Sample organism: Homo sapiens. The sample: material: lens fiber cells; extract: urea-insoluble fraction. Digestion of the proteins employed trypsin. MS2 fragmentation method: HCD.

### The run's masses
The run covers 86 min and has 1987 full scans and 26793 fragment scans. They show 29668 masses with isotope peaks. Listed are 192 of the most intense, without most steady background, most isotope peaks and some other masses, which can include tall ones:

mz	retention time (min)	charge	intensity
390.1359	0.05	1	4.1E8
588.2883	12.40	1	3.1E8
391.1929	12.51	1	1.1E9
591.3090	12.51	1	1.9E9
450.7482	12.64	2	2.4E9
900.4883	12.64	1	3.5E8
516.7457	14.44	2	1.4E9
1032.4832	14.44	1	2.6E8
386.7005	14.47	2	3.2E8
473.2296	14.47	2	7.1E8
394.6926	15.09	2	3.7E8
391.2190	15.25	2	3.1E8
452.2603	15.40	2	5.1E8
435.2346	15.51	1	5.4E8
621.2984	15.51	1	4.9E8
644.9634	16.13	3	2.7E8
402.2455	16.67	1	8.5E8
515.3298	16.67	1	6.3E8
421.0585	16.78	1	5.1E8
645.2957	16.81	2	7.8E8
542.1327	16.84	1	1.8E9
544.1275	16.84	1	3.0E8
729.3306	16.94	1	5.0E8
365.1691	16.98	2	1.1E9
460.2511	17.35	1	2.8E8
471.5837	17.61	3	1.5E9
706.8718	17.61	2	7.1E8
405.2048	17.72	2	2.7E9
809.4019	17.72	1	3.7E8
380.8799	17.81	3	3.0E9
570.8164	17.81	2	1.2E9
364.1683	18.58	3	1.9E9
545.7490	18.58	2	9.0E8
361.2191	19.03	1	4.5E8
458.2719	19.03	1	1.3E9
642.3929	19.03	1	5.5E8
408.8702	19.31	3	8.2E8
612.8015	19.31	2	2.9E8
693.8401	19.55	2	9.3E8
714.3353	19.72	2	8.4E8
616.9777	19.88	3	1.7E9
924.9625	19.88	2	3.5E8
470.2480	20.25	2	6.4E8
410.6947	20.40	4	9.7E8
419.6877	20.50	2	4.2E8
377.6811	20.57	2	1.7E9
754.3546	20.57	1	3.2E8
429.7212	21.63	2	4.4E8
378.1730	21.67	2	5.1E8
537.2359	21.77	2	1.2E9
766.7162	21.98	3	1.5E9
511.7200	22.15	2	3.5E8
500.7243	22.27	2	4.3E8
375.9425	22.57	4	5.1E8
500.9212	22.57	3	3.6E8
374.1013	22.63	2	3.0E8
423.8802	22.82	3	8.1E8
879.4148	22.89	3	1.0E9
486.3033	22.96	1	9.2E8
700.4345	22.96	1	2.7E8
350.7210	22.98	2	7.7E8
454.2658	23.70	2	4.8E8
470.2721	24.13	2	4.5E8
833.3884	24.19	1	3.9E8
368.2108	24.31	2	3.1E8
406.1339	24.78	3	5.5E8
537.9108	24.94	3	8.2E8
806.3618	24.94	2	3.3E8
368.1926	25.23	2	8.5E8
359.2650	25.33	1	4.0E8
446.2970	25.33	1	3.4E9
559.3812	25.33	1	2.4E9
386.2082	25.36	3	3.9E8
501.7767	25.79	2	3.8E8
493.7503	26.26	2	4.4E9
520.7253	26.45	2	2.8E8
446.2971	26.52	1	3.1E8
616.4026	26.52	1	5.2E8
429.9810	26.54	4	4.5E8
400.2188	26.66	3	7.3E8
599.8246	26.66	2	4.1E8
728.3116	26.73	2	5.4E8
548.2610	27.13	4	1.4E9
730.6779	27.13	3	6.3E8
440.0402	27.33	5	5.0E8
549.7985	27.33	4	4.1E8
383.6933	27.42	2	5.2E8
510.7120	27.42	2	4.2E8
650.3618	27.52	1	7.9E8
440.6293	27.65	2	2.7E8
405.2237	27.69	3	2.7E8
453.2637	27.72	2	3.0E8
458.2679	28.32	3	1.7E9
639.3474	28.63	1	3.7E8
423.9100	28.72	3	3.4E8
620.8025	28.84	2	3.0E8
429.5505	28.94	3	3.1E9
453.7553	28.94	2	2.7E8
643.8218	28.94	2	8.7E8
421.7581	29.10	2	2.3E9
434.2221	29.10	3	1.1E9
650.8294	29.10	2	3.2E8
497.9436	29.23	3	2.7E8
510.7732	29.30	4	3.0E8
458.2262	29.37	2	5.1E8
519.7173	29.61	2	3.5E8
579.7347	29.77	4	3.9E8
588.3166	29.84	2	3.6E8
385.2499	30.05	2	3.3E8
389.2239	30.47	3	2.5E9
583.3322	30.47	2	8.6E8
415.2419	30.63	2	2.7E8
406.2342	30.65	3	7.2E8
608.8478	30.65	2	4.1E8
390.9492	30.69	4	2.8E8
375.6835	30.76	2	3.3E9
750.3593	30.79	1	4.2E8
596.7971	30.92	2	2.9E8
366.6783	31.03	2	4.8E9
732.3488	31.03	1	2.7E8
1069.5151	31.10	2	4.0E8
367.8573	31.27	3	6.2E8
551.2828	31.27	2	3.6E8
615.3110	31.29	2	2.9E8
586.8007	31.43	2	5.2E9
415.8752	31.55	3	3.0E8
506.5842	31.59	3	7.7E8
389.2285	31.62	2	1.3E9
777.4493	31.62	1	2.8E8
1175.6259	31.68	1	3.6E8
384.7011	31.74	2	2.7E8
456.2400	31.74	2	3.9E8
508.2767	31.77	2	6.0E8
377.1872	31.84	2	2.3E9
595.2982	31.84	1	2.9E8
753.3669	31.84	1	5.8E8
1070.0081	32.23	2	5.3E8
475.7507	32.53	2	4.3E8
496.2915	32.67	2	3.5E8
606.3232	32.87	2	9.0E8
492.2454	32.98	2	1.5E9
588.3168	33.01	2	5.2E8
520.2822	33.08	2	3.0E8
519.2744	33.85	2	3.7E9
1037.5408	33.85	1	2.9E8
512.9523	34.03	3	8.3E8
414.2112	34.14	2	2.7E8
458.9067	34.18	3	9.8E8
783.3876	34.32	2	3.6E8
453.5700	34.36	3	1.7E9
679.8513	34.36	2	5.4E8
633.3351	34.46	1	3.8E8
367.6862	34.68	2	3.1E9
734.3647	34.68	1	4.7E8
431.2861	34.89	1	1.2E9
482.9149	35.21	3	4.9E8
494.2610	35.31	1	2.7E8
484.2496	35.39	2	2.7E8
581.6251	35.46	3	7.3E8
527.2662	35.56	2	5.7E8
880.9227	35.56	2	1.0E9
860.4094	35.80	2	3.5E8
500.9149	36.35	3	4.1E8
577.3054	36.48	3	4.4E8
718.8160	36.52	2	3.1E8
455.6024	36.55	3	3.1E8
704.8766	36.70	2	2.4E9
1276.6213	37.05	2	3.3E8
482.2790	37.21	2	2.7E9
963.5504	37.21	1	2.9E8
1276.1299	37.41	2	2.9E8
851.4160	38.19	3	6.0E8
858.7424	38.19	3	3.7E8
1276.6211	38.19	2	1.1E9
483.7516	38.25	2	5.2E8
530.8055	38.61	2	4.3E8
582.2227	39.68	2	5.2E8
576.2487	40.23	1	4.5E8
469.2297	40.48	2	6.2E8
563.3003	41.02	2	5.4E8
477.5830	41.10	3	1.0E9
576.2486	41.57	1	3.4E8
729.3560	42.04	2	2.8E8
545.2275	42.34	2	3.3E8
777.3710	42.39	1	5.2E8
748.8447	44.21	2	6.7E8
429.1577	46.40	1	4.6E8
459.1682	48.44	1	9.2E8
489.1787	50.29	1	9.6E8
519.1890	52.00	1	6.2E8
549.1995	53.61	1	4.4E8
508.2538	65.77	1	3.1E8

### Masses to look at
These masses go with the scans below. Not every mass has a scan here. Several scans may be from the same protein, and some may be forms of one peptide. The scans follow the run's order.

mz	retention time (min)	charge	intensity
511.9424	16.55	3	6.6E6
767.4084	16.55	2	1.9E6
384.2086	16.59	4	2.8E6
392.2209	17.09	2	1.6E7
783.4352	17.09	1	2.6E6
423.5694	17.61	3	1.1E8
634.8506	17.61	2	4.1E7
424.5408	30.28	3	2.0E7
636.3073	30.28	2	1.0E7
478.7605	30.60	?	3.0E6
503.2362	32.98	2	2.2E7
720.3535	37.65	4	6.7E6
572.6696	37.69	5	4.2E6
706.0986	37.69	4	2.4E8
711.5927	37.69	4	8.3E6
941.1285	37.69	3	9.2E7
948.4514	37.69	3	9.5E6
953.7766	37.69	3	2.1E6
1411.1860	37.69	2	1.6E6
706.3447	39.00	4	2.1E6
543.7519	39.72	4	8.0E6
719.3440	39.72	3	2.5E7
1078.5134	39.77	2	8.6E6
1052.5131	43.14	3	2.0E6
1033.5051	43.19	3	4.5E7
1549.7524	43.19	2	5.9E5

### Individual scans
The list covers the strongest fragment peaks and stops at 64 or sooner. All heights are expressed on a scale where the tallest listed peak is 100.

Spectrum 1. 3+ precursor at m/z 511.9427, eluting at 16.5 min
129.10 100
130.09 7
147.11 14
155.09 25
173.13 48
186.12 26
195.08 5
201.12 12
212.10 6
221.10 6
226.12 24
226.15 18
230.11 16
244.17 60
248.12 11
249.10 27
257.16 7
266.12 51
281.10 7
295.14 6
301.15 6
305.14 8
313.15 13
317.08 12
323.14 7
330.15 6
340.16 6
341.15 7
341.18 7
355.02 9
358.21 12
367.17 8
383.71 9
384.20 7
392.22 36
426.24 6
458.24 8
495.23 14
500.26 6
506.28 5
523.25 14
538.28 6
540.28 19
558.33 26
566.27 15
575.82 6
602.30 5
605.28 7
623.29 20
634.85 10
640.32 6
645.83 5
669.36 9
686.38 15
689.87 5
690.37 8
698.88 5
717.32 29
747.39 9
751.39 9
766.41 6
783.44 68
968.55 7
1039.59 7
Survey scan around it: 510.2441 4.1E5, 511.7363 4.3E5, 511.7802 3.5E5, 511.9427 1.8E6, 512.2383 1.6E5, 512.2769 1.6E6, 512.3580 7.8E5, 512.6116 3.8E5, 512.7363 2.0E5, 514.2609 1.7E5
Best match: HQTQAGKPQSLNPK, probability 99%
Peaks accounted for: 129.10 y1-H2O+, 130.09 y1-NH3+, 147.11 y1+, 173.13 internal-SL-CO, 186.12 internal-GK, 201.12 internal-SL, 212.10 internal-NP, 226.12 internal-PQ, 226.15 y2-H2O+, 230.11 internal-QT, 244.17 y2+, 248.12 b4++, 249.10 b2-NH3+, 257.16 internal-AGK, 266.12 b2+, 295.14 internal-PQS-H2O, 301.15 internal-TQA, 313.15 internal-PQS, 341.18 y3-NH3+, 358.21 y3+, 367.17 b3+, 383.71 y7-NH3++, 392.22 y7++, 495.23 b4+, 538.28 a5+, 540.28 internal-PQSLN, 558.33 y5+, 566.27 b5+, 575.82 y11-NH3++, 605.28 b6-H2O+, 623.29 b6+, 634.85 y12++, 645.83 b12++, 669.36 y6-NH3+, 686.38 y6+, 689.87 y13-H2O++, 690.37 y13-NH3++, 698.88 y13++, 751.39 b7+, 766.41 y7-NH3+, 783.44 y7+, 968.55 y9+, 1039.59 y10+

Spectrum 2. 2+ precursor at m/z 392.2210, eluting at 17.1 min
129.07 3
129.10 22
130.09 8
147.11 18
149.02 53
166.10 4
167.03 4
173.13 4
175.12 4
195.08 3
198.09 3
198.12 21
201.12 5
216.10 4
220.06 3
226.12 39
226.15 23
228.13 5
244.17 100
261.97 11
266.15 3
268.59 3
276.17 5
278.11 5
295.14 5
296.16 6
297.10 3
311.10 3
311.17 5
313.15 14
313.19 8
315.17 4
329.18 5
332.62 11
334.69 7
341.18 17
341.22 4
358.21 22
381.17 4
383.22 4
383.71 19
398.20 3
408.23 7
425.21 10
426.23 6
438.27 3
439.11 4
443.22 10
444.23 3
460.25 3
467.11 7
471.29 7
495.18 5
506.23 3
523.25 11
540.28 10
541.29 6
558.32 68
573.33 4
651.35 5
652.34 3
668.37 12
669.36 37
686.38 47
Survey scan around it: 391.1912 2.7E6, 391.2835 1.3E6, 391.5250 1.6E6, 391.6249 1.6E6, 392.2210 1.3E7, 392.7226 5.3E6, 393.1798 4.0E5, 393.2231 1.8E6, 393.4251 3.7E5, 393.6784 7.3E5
Against scan 1, the neutral mass is about 750.38 Da lighter. Shared peaks include scan 1's y1+, y2+, y3+, y5+ and y6+.
Best match: PQSLNPK, probability 99%
Peaks accounted for: 129.10 y1-H2O+, 130.09 y1-NH3+, 147.11 y1+, 173.13 internal-SL-CO, 198.09 internal-QS-H2O, 198.12 a2+, 201.12 internal-SL, 216.10 internal-QS, 226.12 b2+, 226.15 y2-H2O+, 228.13 internal-LN, 244.17 y2+, 295.14 b3-H2O+, 311.17 internal-QSL-H2O, 313.15 b3+, 315.17 internal-SLN, 329.18 internal-QSL, 334.69 y6-H2O++, 341.18 y3-NH3+, 358.21 y3+, 383.22 precursor-H2O++, 383.71 precursor-NH3++, 408.23 b4-H2O+, 426.23 b4+, 443.22 internal-QSLN, 471.29 y4+, 523.25 b5-NH3+, 540.28 b5+, 558.32 y5+, 668.37 y6-H2O+, 669.36 y6-NH3+, 686.38 y6+

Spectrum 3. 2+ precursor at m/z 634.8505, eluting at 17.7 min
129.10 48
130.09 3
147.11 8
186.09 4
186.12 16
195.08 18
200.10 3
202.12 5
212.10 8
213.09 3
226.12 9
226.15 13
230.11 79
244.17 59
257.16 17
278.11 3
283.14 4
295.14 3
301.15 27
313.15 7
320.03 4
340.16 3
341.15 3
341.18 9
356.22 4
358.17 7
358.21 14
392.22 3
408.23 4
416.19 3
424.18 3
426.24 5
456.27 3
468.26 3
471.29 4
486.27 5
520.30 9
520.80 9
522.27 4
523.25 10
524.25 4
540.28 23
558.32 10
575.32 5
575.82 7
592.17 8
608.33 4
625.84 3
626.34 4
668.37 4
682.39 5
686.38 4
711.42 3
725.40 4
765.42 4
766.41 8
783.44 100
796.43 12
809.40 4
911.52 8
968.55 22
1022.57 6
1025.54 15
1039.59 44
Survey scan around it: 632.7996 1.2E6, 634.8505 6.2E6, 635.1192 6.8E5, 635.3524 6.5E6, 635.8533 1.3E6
Compared with scan 1, this peptide measures about 265.12 Da lighter. Recurring here: that scan's y2+, y3+, y5+, y6+, y7+, y7++, y9+ and y10+. Shifted by that mass: that scan's b4+ to 230.11 (b2+ here), b5+ to 301.15 (b3+ here), b6+ to 358.17 (b4+ here), b7+ to 486.27 (b5+ here).
Best match: TQAGKPQSLNPK, probability 99%
Peaks accounted for: 129.10 y1-H2O+, 130.09 y1-NH3+, 147.11 y1+, 186.12 internal-GK, 200.10 internal-QA, 202.12 a2+, 212.10 b2-H2O+, 213.09 b2-NH3+, 226.12 internal-PQ, 226.15 y2-H2O+, 230.11 b2+, 244.17 y2+, 257.16 internal-AGK, 283.14 b3-H2O+, 295.14 internal-PQS-H2O, 301.15 b3+, 313.15 internal-PQS, 340.16 b4-H2O+, 341.15 b4-NH3+, 341.18 y3-NH3+, 358.17 b4+, 358.21 y3+, 392.22 y7++, 426.24 internal-PQSL, 456.27 y8++, 468.26 b5-H2O+, 471.29 y4+, 486.27 b5+, 520.30 y10++, 520.80 y10++ iso1, 540.28 internal-PQSLN, 558.32 y5+, 575.32 y11-H2O++, 575.82 y11-NH3++, 625.84 precursor-H2O++, 626.34 precursor-NH3++, 668.37 y6-H2O+, 686.38 y6+, 765.42 y7-H2O+, 766.41 y7-NH3+, 783.44 y7+, 968.55 y9+, 1022.57 y10-NH3+, 1025.54 b10+, 1039.59 y10+

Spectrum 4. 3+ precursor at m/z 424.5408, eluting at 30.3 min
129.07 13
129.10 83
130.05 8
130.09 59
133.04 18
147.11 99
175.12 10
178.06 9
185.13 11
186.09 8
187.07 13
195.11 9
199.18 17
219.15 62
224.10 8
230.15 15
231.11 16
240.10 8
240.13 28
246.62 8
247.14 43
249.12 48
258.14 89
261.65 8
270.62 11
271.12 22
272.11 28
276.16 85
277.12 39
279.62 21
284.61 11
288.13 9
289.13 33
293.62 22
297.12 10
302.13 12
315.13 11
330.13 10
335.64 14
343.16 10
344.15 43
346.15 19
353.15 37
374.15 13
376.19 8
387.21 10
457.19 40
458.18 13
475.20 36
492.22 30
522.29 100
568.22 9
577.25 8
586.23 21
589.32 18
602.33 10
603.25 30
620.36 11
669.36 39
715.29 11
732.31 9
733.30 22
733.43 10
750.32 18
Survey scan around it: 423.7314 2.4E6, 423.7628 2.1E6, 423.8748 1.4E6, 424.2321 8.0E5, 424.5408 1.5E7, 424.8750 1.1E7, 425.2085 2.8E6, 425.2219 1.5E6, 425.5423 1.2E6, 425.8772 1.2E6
Best match: C[Carbamidomethyl]KGEQFVFEK, probability 99%
Peaks accounted for: 129.10 y1-H2O+, 130.09 y1-NH3+, 133.04 a1+, 147.11 y1+, 187.07 internal-GE, 219.15 internal-FV-CO, 247.14 internal-FV, 249.12 internal-FE-CO, 258.14 y2-H2O+, 261.65 y4++, 271.12 b2-H2O+, 272.11 b2-NH3+, 276.16 y2+, 277.12 internal-FE, 289.13 b2+, 293.62 b5-NH3++, 297.12 internal-GEQ-H2O, 302.13 b5++, 315.13 internal-GEQ, 346.15 b3+, 376.19 internal-VFE, 457.19 b4-H2O+, 475.20 b4+, 522.29 y4+, 586.23 b5-NH3+, 603.25 b5+, 669.36 y5+, 732.31 b6-H2O+, 733.30 b6-NH3+, 750.32 b6+

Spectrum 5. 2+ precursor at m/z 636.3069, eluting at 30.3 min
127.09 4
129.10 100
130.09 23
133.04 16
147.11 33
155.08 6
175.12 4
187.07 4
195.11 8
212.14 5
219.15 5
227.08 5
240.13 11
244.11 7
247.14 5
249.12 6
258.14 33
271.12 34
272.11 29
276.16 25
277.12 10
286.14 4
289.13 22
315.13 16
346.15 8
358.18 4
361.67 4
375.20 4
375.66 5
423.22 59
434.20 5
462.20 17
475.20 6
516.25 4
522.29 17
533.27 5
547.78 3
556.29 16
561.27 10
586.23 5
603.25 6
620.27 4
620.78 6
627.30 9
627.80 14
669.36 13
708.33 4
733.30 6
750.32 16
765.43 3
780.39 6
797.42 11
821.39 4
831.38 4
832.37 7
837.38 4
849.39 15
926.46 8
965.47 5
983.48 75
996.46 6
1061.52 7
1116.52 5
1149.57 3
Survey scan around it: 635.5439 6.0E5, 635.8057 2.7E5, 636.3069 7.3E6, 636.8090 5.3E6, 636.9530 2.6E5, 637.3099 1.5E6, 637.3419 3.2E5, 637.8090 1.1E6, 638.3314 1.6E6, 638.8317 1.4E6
The same neutral mass as scan 4, at another charge and at about the same time. Recurring here: that scan's b3+, b4+, b5+, b6+, y1+, y2+, y4+ and y5+.
Best match: C[Carbamidomethyl]KGEQFVFEK, probability 99%
Peaks accounted for: 129.10 y1-H2O+, 130.09 y1-NH3+, 133.04 a1+, 147.11 y1+, 187.07 internal-GE, 219.15 internal-FV-CO, 247.14 internal-FV, 249.12 internal-FE-CO, 258.14 y2-H2O+, 271.12 b2-H2O+, 272.11 b2-NH3+, 276.16 y2+, 277.12 internal-FE, 289.13 b2+, 315.13 internal-GEQ, 346.15 b3+, 375.20 internal-QFV, 375.66 b6++, 423.22 y3+, 462.20 internal-GEQF, 475.20 b4+, 522.29 y4+, 547.78 y9-NH3++, 556.29 y9++, 586.23 b5-NH3+, 603.25 b5+, 627.30 precursor-H2O++, 627.80 precursor-NH3++, 669.36 y5+, 733.30 b6-NH3+, 750.32 b6+, 780.39 y6-NH3+, 797.42 y6+, 821.39 a7+, 831.38 b7-H2O+, 832.37 b7-NH3+, 849.39 b7+, 926.46 y7+, 965.47 y8-H2O+, 983.48 y8+, 996.46 b8+

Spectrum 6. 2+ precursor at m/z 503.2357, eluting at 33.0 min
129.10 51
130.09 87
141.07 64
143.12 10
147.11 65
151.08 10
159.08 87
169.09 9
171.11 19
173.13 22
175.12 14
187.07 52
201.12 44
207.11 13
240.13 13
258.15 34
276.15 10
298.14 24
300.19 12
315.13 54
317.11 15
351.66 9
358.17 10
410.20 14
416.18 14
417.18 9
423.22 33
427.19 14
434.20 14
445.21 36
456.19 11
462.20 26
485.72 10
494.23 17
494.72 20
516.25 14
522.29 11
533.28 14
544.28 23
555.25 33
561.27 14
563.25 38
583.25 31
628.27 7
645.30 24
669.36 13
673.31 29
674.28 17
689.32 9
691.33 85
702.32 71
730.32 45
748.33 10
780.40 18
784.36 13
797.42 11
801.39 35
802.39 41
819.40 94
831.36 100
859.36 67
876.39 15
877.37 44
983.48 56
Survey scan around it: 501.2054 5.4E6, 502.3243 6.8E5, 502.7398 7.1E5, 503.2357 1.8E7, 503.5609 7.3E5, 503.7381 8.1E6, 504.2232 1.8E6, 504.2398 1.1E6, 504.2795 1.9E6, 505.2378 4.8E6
Best match: no reliable match

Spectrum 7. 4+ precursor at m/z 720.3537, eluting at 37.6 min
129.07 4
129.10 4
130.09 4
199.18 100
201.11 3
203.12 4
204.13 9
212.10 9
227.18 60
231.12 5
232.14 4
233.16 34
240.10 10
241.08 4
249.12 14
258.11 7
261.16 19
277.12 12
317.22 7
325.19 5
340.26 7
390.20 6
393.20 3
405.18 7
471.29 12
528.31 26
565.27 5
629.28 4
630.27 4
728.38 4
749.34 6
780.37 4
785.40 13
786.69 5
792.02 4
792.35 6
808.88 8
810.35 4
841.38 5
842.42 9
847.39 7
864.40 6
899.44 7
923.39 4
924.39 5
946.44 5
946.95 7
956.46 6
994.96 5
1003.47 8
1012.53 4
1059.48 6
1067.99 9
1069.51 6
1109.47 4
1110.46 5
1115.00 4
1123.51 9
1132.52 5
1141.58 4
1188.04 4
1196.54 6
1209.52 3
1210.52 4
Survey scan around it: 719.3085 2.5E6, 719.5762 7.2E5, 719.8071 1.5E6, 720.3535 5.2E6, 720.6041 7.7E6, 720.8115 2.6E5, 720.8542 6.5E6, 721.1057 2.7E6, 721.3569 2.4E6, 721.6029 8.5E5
Best match: IIIFEQENFQGHSH[Carbamidomethyl]ELNGPC[Carbamidomethyl]PNLK, probability 35%; or IIIFEQENFQGH[Carbamidomethyl]SHELNGPC[Carbamidomethyl]PNLK, probability 30%; or anything else, probability 35%
The fragments leave the site open.
Peaks accounted for (best match): 129.10 y1-H2O+, 130.09 y1-NH3+, 199.18 a2+, 212.10 internal-PN, 227.18 b2+, 233.16 internal-IF-CO, 249.12 internal-FE-CO, 261.16 internal-IF, 277.12 internal-FE, 325.19 internal-PNL, 340.26 b3+, 390.20 internal-IFE, 393.20 y7++, 405.18 internal-FEQ, 471.29 y4+, 728.38 y6+, 780.37 y13++, 785.40 y7+, 808.88 y14++, 864.40 y15-NH3++, 899.44 y8+, 946.44 y16++, 946.95 y16++ iso1, 994.96 y17-NH3++, 1003.47 y17++, 1012.53 y9+, 1059.48 y18-NH3++, 1067.99 y18++, 1123.51 y19-NH3++, 1141.58 y10+, 1196.54 y20++

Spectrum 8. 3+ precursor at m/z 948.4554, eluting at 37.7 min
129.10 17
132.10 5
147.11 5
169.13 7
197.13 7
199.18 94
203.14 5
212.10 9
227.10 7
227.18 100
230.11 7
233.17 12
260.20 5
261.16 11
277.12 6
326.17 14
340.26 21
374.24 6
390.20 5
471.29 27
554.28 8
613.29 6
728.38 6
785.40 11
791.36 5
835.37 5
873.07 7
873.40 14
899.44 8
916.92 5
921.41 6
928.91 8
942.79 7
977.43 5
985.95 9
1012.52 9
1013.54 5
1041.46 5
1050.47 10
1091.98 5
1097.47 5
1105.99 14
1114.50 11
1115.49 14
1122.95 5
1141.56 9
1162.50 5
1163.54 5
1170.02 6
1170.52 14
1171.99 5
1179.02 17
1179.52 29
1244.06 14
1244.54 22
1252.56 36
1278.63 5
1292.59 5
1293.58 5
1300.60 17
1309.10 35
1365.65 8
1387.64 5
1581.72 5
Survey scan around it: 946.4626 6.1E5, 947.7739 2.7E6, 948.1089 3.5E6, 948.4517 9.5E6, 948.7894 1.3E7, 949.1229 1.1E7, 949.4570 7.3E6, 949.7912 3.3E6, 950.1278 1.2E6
Best match: IIIFEQENFQGHSHELNGPC[Carbamidomethyl]PNLK and a sodium ion in place of a proton (+21.982 Da), position not fixed by the fragments, probability 90%
Peaks accounted for: 129.10 y1-H2O+, 147.11 y1+, 199.18 a2+, 212.10 internal-PN, 227.18 b2+, 233.17 internal-IF-CO, 260.20 y2+, 261.16 internal-IF, 277.12 internal-FE, 340.26 b3+, 374.24 y3+, 390.20 internal-IFE, 471.29 y4+, 728.38 y6+, 785.40 y7+, 791.36 y14++, 835.37 y21+++, 873.07 y22+++, 873.40 y22+++ iso1, 899.44 y8+, 928.91 y16++, 942.79 precursor-NH3+++, 977.43 y17-NH3++, 985.95 y17++, 1012.52 y9+, 1041.46 y18-H2O++, 1050.47 y18++, 1105.99 y19-NH3++, 1114.50 y19++, 1163.54 y10+, 1170.02 y20-H2O++, 1170.52 y20-NH3++, 1179.02 y20++, 1179.52 y20++ iso1, 1244.06 y21-NH3++, 1252.56 y21++, 1292.59 b22++, 1300.60 y11+, 1309.10 y22++, 1365.65 y23++, 1387.64 y12+, 1581.72 y14+

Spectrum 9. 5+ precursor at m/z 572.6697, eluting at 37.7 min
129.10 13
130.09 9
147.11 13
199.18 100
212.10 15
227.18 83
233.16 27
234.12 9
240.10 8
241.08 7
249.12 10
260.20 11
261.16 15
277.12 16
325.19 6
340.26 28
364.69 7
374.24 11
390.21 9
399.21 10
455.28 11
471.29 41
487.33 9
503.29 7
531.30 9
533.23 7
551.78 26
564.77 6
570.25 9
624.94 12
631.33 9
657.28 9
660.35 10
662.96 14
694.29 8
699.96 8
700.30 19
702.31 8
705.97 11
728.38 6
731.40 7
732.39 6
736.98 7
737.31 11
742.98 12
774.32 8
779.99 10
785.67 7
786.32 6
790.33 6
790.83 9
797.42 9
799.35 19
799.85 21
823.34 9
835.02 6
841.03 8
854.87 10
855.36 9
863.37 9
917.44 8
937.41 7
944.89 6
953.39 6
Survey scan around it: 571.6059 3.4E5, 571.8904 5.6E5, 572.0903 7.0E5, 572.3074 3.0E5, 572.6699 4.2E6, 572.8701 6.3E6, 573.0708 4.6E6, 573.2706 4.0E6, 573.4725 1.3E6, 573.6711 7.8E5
Best match: unidentified

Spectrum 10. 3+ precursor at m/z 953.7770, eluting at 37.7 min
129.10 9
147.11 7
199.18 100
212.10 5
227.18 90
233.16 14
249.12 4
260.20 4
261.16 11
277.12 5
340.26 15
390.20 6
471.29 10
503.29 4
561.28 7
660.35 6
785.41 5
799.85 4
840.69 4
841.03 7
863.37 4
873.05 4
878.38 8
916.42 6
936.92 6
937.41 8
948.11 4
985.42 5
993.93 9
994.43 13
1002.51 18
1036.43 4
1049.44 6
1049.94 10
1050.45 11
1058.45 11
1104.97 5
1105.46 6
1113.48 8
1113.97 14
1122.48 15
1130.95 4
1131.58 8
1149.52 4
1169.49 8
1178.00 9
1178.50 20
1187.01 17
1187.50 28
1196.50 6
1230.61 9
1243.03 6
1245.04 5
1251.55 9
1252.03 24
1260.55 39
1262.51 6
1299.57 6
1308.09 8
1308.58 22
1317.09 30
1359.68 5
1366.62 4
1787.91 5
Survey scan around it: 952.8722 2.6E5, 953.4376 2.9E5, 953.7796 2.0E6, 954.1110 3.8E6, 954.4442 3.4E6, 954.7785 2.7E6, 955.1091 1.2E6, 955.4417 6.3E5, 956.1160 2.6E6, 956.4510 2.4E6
Best match: not identified

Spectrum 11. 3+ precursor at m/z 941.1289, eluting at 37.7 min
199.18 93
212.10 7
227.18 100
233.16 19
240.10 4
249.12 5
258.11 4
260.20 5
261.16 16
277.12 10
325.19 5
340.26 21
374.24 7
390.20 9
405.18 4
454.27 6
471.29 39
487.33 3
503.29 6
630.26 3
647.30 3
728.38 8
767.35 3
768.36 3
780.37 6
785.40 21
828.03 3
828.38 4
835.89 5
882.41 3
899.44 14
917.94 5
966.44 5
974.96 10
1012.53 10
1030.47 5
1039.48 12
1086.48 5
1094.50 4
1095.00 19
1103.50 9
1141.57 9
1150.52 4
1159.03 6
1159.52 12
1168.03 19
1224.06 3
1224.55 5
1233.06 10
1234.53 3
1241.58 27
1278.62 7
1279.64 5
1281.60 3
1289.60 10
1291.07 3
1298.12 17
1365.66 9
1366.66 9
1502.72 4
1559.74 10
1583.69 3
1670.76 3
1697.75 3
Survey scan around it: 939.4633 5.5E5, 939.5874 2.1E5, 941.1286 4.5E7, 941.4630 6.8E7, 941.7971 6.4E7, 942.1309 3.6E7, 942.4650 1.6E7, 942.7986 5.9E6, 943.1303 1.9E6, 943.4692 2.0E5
Compared with scan 8, the neutral mass is about 21.98 Da lighter. Shared peaks include scan 8's b3+, y2+, y3+, y4+, y6+, y7+, y8+ and y9+. Shifted by that mass, divided by the ion's charge: scan 8's b22++ to 1281.60, y10+ to 1141.57, y11+ to 1278.62, y12+ to 1365.66, y14+ to 1559.74.
Best match: IIIFEQENFQGHSHELNGPC[Carbamidomethyl]PNLK, probability 99%
Peaks accounted for: 199.18 a2+, 212.10 internal-PN, 227.18 b2+, 233.16 internal-IF-CO, 249.12 internal-FE-CO, 260.20 y2+, 261.16 internal-IF, 277.12 internal-FE, 325.19 internal-PNL, 340.26 b3+, 374.24 y3+, 390.20 internal-IFE, 405.18 internal-FEQ, 454.27 y4-NH3+, 471.29 y4+, 487.33 b4+, 503.29 internal-IIFE, 728.38 y6+, 768.36 y7-NH3+, 780.37 y14++, 785.40 y7+, 835.89 y15-NH3++, 882.41 y8-NH3+, 899.44 y8+, 917.94 y16++, 966.44 y17-NH3++, 974.96 y17++, 1012.53 y9+, 1030.47 y18-H2O++, 1039.48 y18++, 1094.50 y19-H2O++, 1095.00 y19-NH3++, 1103.50 y19++, 1141.57 y10+, 1159.03 y20-H2O++, 1159.52 y20-NH3++, 1168.03 y20++, 1233.06 y21-NH3++, 1241.58 y21++, 1278.62 y11+, 1281.60 b22++, 1289.60 y22-NH3++, 1298.12 y22++, 1365.66 y12+, 1366.66 y12+ iso1, 1502.72 y13+, 1559.74 y14+, 1670.76 y15-NH3+

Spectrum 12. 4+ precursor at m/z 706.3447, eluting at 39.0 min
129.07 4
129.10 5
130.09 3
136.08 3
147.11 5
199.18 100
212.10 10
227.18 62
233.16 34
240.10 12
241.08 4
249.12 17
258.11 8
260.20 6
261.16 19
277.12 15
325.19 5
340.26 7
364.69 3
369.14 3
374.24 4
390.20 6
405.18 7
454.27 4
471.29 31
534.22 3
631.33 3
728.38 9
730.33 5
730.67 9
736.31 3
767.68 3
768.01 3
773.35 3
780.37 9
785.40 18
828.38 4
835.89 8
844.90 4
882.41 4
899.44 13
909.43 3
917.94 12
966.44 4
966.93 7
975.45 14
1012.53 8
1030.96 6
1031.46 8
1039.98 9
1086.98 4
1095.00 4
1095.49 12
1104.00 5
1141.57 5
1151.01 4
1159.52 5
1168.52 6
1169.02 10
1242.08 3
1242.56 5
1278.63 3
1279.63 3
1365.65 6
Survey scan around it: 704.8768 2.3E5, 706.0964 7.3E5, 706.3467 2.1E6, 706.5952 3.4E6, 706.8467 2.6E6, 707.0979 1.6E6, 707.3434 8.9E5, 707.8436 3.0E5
Compared with scan 11, the neutral mass is about 0.98 Da heavier. Recurring here: that scan's y7+, y8+, y9+, y10+, y11+, y12+, y14++ and y16++. Shifted by that mass, divided by the ion's charge: that scan's y17++ to 975.45, y18++ to 1039.98, y19++ to 1104.00, y20++ to 1168.52.
Best match: IIIFEQEN[Deamidated]FQGHSHELNGPC[Carbamidomethyl]PNLK, probability 80%; or IIIFEQENFQ[Deamidated]GHSHELNGPC[Carbamidomethyl]PNLK, probability 20%
The fragments leave the site open.
Peaks accounted for (best match): 129.10 y1-H2O+, 130.09 y1-NH3+, 147.11 y1+, 199.18 a2+, 212.10 internal-PN, 227.18 b2+, 233.16 internal-IF-CO, 240.10 internal-EQ-H2O, 249.12 internal-FE-CO, 258.11 internal-EQ, 260.20 y2+, 261.16 internal-IF, 277.12 internal-FE, 325.19 internal-PNL, 340.26 b3+, 364.69 y6++, 374.24 y3+, 390.20 internal-IFE, 405.18 internal-FEQ, 454.27 y4-NH3+, 471.29 y4+, 534.22 internal-FEQE, 728.38 y6+, 780.37 y14++, 785.40 y7+, 828.38 y21+++, 835.89 y15-NH3++, 882.41 y8-NH3+, 899.44 y8+, 909.43 y16-NH3++, 917.94 y16++, 966.44 y17-H2O++, 966.93 y17-NH3++, 975.45 y17++, 1012.53 y9+, 1030.96 y18-H2O++, 1031.46 y18-NH3++, 1039.98 y18++, 1095.00 y19-H2O++, 1095.49 y19-NH3++, 1104.00 y19++, 1141.57 y10+, 1159.52 y20-H2O++, 1168.52 y20++, 1169.02 y20++ iso1, 1278.63 y11+, 1279.63 y11+ iso1, 1365.65 y12+

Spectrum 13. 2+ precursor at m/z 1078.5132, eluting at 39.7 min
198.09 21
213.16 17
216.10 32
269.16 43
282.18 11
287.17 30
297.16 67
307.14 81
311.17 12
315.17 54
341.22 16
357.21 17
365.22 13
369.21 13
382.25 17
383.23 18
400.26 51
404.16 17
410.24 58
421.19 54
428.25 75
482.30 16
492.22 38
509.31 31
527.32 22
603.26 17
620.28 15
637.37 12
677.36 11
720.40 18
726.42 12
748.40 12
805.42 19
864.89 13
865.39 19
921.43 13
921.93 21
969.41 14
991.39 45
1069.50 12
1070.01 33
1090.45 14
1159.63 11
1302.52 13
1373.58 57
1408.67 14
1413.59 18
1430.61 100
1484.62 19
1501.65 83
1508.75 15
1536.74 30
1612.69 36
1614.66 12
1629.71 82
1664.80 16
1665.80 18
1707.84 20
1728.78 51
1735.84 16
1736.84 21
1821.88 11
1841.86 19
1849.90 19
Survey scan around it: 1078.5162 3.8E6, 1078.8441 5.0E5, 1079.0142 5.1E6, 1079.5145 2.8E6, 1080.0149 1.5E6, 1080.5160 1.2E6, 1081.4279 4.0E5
Best match: AGSVLVQAGPWVGYEQANC[Carbamidomethyl]K with a sodium ion in place of a proton (+21.982 Da) (unlocalised), probability 90%
Peaks accounted for: 198.09 b3-H2O+, 213.16 internal-VL, 216.10 b3+, 287.17 a4+, 297.16 b4-H2O+, 307.14 y2+, 315.17 b4+, 341.22 internal-LVQ, 357.21 internal-GSVL, 400.26 a5+, 404.16 y3-NH3+, 410.24 b5-H2O+, 421.19 y3+, 428.25 b5+, 492.22 y4+, 509.31 b6-H2O+, 527.32 b6+, 603.26 y5-NH3+, 620.28 y5+, 637.37 b7-H2O+, 726.42 b8+, 864.89 y15++, 865.39 y15++ iso1, 921.43 y16++, 921.93 y16++ iso1, 991.39 y8+, 1069.50 precursor-H2O++, 1070.01 precursor-NH3++, 1090.45 y9+, 1373.58 y11+, 1413.59 y12-NH3+, 1430.61 y12+, 1484.62 y13-NH3+, 1501.65 y13+, 1508.75 a15+, 1536.74 b15+, 1612.69 y14-NH3+, 1629.71 y14+, 1664.80 b16+, 1665.80 b16+ iso1, 1707.84 a17+, 1728.78 y15+, 1735.84 b17+, 1736.84 b17+ iso1, 1841.86 y16+

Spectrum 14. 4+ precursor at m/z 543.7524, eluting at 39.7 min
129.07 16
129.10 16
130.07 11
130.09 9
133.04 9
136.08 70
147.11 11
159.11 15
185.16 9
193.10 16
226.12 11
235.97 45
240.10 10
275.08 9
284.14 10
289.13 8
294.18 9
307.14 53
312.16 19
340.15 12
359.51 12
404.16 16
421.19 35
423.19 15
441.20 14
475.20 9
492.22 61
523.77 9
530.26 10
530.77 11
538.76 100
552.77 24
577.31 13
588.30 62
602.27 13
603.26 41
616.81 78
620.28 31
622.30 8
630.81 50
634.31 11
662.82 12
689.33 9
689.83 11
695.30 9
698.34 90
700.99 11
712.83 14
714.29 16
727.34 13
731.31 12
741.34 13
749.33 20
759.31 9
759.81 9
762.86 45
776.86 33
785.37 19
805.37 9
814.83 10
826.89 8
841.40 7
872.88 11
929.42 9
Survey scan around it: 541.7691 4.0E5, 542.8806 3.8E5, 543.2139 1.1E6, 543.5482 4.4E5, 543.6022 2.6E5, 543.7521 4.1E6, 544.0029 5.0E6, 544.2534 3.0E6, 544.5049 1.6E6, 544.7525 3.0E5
Best match: AGSVLVQAGPWVGYEQANC[Carbamidomethyl]K with a calcium ion in place of two protons (+37.947 Da); the site is not settled, probability 40%; or anything else, probability 60%
Peaks accounted for: 129.07 b2+, 129.10 y1-H2O+, 130.09 y1-NH3+, 133.04 Imm-C(cam), 136.08 Imm-Y, 147.11 y1+, 226.12 internal-AGP, 289.13 y2-H2O+, 307.14 y2+, 404.16 y3-NH3+, 421.19 y3+, 475.20 y4-NH3+, 492.22 y4+, 603.26 y5-NH3+, 620.28 y5+, 759.31 y13++, 759.81 y13++ iso1, 814.83 y14-NH3++, 872.88 y15++, 929.42 y16++

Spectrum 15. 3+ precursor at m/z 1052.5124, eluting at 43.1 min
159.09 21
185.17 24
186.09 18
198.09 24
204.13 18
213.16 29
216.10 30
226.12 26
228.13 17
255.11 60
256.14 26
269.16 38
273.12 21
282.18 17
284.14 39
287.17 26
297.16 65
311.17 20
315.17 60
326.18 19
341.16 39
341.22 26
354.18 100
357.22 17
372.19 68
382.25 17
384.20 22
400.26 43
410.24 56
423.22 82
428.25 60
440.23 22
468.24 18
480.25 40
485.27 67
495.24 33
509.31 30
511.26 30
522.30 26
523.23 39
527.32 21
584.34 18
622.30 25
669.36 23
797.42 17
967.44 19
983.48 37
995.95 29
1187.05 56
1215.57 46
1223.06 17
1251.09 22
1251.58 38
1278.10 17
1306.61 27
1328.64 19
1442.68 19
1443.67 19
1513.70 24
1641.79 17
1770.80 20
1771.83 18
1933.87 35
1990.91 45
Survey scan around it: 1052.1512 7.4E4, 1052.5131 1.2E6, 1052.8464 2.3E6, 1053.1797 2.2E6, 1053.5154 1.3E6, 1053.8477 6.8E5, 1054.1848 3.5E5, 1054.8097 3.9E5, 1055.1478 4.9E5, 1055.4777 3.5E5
Relative to scan 5, the neutral mass is about 1883.92 Da heavier. Recurring here: that scan's y3+, y4+, y5+, y6+ and y8+.
Best match: AGSVLVQAGPWVGYEQANC[Carbamidomethyl]K[Carbamidomethyl]GEQFVFEK, probability 70%; or anything else, probability 30%
Peaks accounted for: 159.09 Imm-W, 185.17 internal-VL-CO, 186.09 internal-AN, 198.09 b3-H2O+, 213.16 internal-VL, 216.10 b3+, 226.12 internal-AGP, 228.13 internal-VQ, 256.14 internal-PW-CO, 284.14 internal-PW, 287.17 a4+, 297.16 b4-H2O+, 315.17 b4+, 326.18 y5-H2O++, 341.16 internal-GPW, 341.22 internal-LVQ, 354.18 internal-QAGP, 357.22 internal-GSVL, 372.19 internal-K[Carbamidomethyl]GE, 400.26 a5+, 410.24 b5-H2O+, 423.22 y3+, 428.25 b5+, 440.23 internal-GPWV, 509.31 b6-H2O+, 522.30 y4+, 527.32 b6+, 669.36 y5+, 797.42 y6+, 967.44 y15++, 983.48 y8+, 995.95 y16++, 1187.05 y19++, 1215.57 y20++, 1251.09 y21++, 1306.61 y22-NH3++, 1328.64 y10+, 1442.68 y11+, 1443.67 y11+ iso1, 1513.70 y12+, 1641.79 y13+, 1770.80 y14+, 1933.87 y15+, 1990.91 y16+

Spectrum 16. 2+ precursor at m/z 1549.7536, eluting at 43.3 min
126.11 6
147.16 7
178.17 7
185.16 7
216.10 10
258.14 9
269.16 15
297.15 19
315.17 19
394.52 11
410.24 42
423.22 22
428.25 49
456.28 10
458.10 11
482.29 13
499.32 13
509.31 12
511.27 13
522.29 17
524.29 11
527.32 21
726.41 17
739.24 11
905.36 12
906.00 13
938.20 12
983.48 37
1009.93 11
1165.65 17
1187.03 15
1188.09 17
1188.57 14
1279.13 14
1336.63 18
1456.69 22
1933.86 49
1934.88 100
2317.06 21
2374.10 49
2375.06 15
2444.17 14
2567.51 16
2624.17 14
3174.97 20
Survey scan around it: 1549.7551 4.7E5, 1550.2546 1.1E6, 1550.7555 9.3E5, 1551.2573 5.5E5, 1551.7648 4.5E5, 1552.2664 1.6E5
Relative to scan 5, the neutral mass is about 1826.89 Da heavier. Shared peaks include that scan's y3+, y4+ and y8+.
Best match: AGSVLVQAGPWVGYEQANC[Carbamidomethyl]KGEQFVFEK, probability 90%
Peaks accounted for: 216.10 b3+, 258.14 y2-H2O+, 297.15 b4-H2O+, 315.17 b4+, 410.24 b5-H2O+, 423.22 y3+, 428.25 b5+, 499.32 a6+, 509.31 b6-H2O+, 522.29 y4+, 527.32 b6+, 726.41 b8+, 983.48 y8+, 1165.65 b12+, 1187.03 y20++, 1456.69 y12+, 1933.86 y16+, 1934.88 y16+ iso1

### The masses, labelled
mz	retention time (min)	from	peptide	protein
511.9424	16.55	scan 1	HQTQAGKPQSLNPK	CRYBB2
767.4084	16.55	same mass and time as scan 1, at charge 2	HQTQAGKPQSLNPK	CRYBB2
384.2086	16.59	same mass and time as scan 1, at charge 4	HQTQAGKPQSLNPK	CRYBB2
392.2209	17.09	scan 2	PQSLNPK	CRYBB2
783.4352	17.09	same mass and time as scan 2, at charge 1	PQSLNPK	CRYBB2
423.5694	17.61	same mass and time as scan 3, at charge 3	TQAGKPQSLNPK	CRYBB2
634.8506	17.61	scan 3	TQAGKPQSLNPK	CRYBB2
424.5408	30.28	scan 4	C[Carbamidomethyl]KGEQFVFEK	CRYBB2
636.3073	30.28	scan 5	C[Carbamidomethyl]KGEQFVFEK	CRYBB2
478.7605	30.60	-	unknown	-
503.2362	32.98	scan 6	unknown	-
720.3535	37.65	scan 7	IIIFEQENFQGHSH[Carbamidomethyl]ELNGPC[Carbamidomethyl]PNLK (only a guess)	CRYBB2, if the peptide is right
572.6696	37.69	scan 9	unknown	-
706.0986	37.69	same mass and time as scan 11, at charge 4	IIIFEQENFQGHSHELNGPC[Carbamidomethyl]PNLK	CRYBB2
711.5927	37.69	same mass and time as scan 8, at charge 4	IIIFEQENFQGHSHELNGPC[Carbamidomethyl]PNLK and a sodium ion in place of a proton (+21.982 Da), position not fixed by the fragments	CRYBB2
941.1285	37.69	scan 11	IIIFEQENFQGHSHELNGPC[Carbamidomethyl]PNLK	CRYBB2
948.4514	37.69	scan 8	IIIFEQENFQGHSHELNGPC[Carbamidomethyl]PNLK and a sodium ion in place of a proton (+21.982 Da), position not fixed by the fragments	CRYBB2
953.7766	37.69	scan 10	unknown	-
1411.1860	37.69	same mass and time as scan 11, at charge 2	IIIFEQENFQGHSHELNGPC[Carbamidomethyl]PNLK	CRYBB2
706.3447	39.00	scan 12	IIIFEQEN[Deamidated]FQGHSHELNGPC[Carbamidomethyl]PNLK (site uncertain)	CRYBB2
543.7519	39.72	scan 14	AGSVLVQAGPWVGYEQANC[Carbamidomethyl]K and a calcium ion in place of two protons (+37.947 Da), position not fixed by the fragments (only a guess)	CRYBB2, if the peptide is right
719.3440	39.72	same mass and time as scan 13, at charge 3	AGSVLVQAGPWVGYEQANC[Carbamidomethyl]K with a sodium ion in place of a proton (+21.982 Da); the site is not settled	CRYBB2
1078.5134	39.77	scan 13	AGSVLVQAGPWVGYEQANC[Carbamidomethyl]K plus a sodium ion in place of a proton (+21.982 Da), site not determined	CRYBB2
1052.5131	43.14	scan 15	AGSVLVQAGPWVGYEQANC[Carbamidomethyl]K[Carbamidomethyl]GEQFVFEK (uncertain)	CRYBB2, if the peptide is right
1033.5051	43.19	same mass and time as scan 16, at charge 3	AGSVLVQAGPWVGYEQANC[Carbamidomethyl]KGEQFVFEK	CRYBB2
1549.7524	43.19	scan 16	AGSVLVQAGPWVGYEQANC[Carbamidomethyl]KGEQFVFEK	CRYBB2

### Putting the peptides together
- Scans 1, 2, 3, 4, 5, 8, 11, 12, 13 and 16: 7 peptides of Beta-crystallin B2 (CRYBB2, P43320). These scans cover residues 5-42 and 49-76 of its 205 residues. Scans 7, 14 and 15 may belong here too.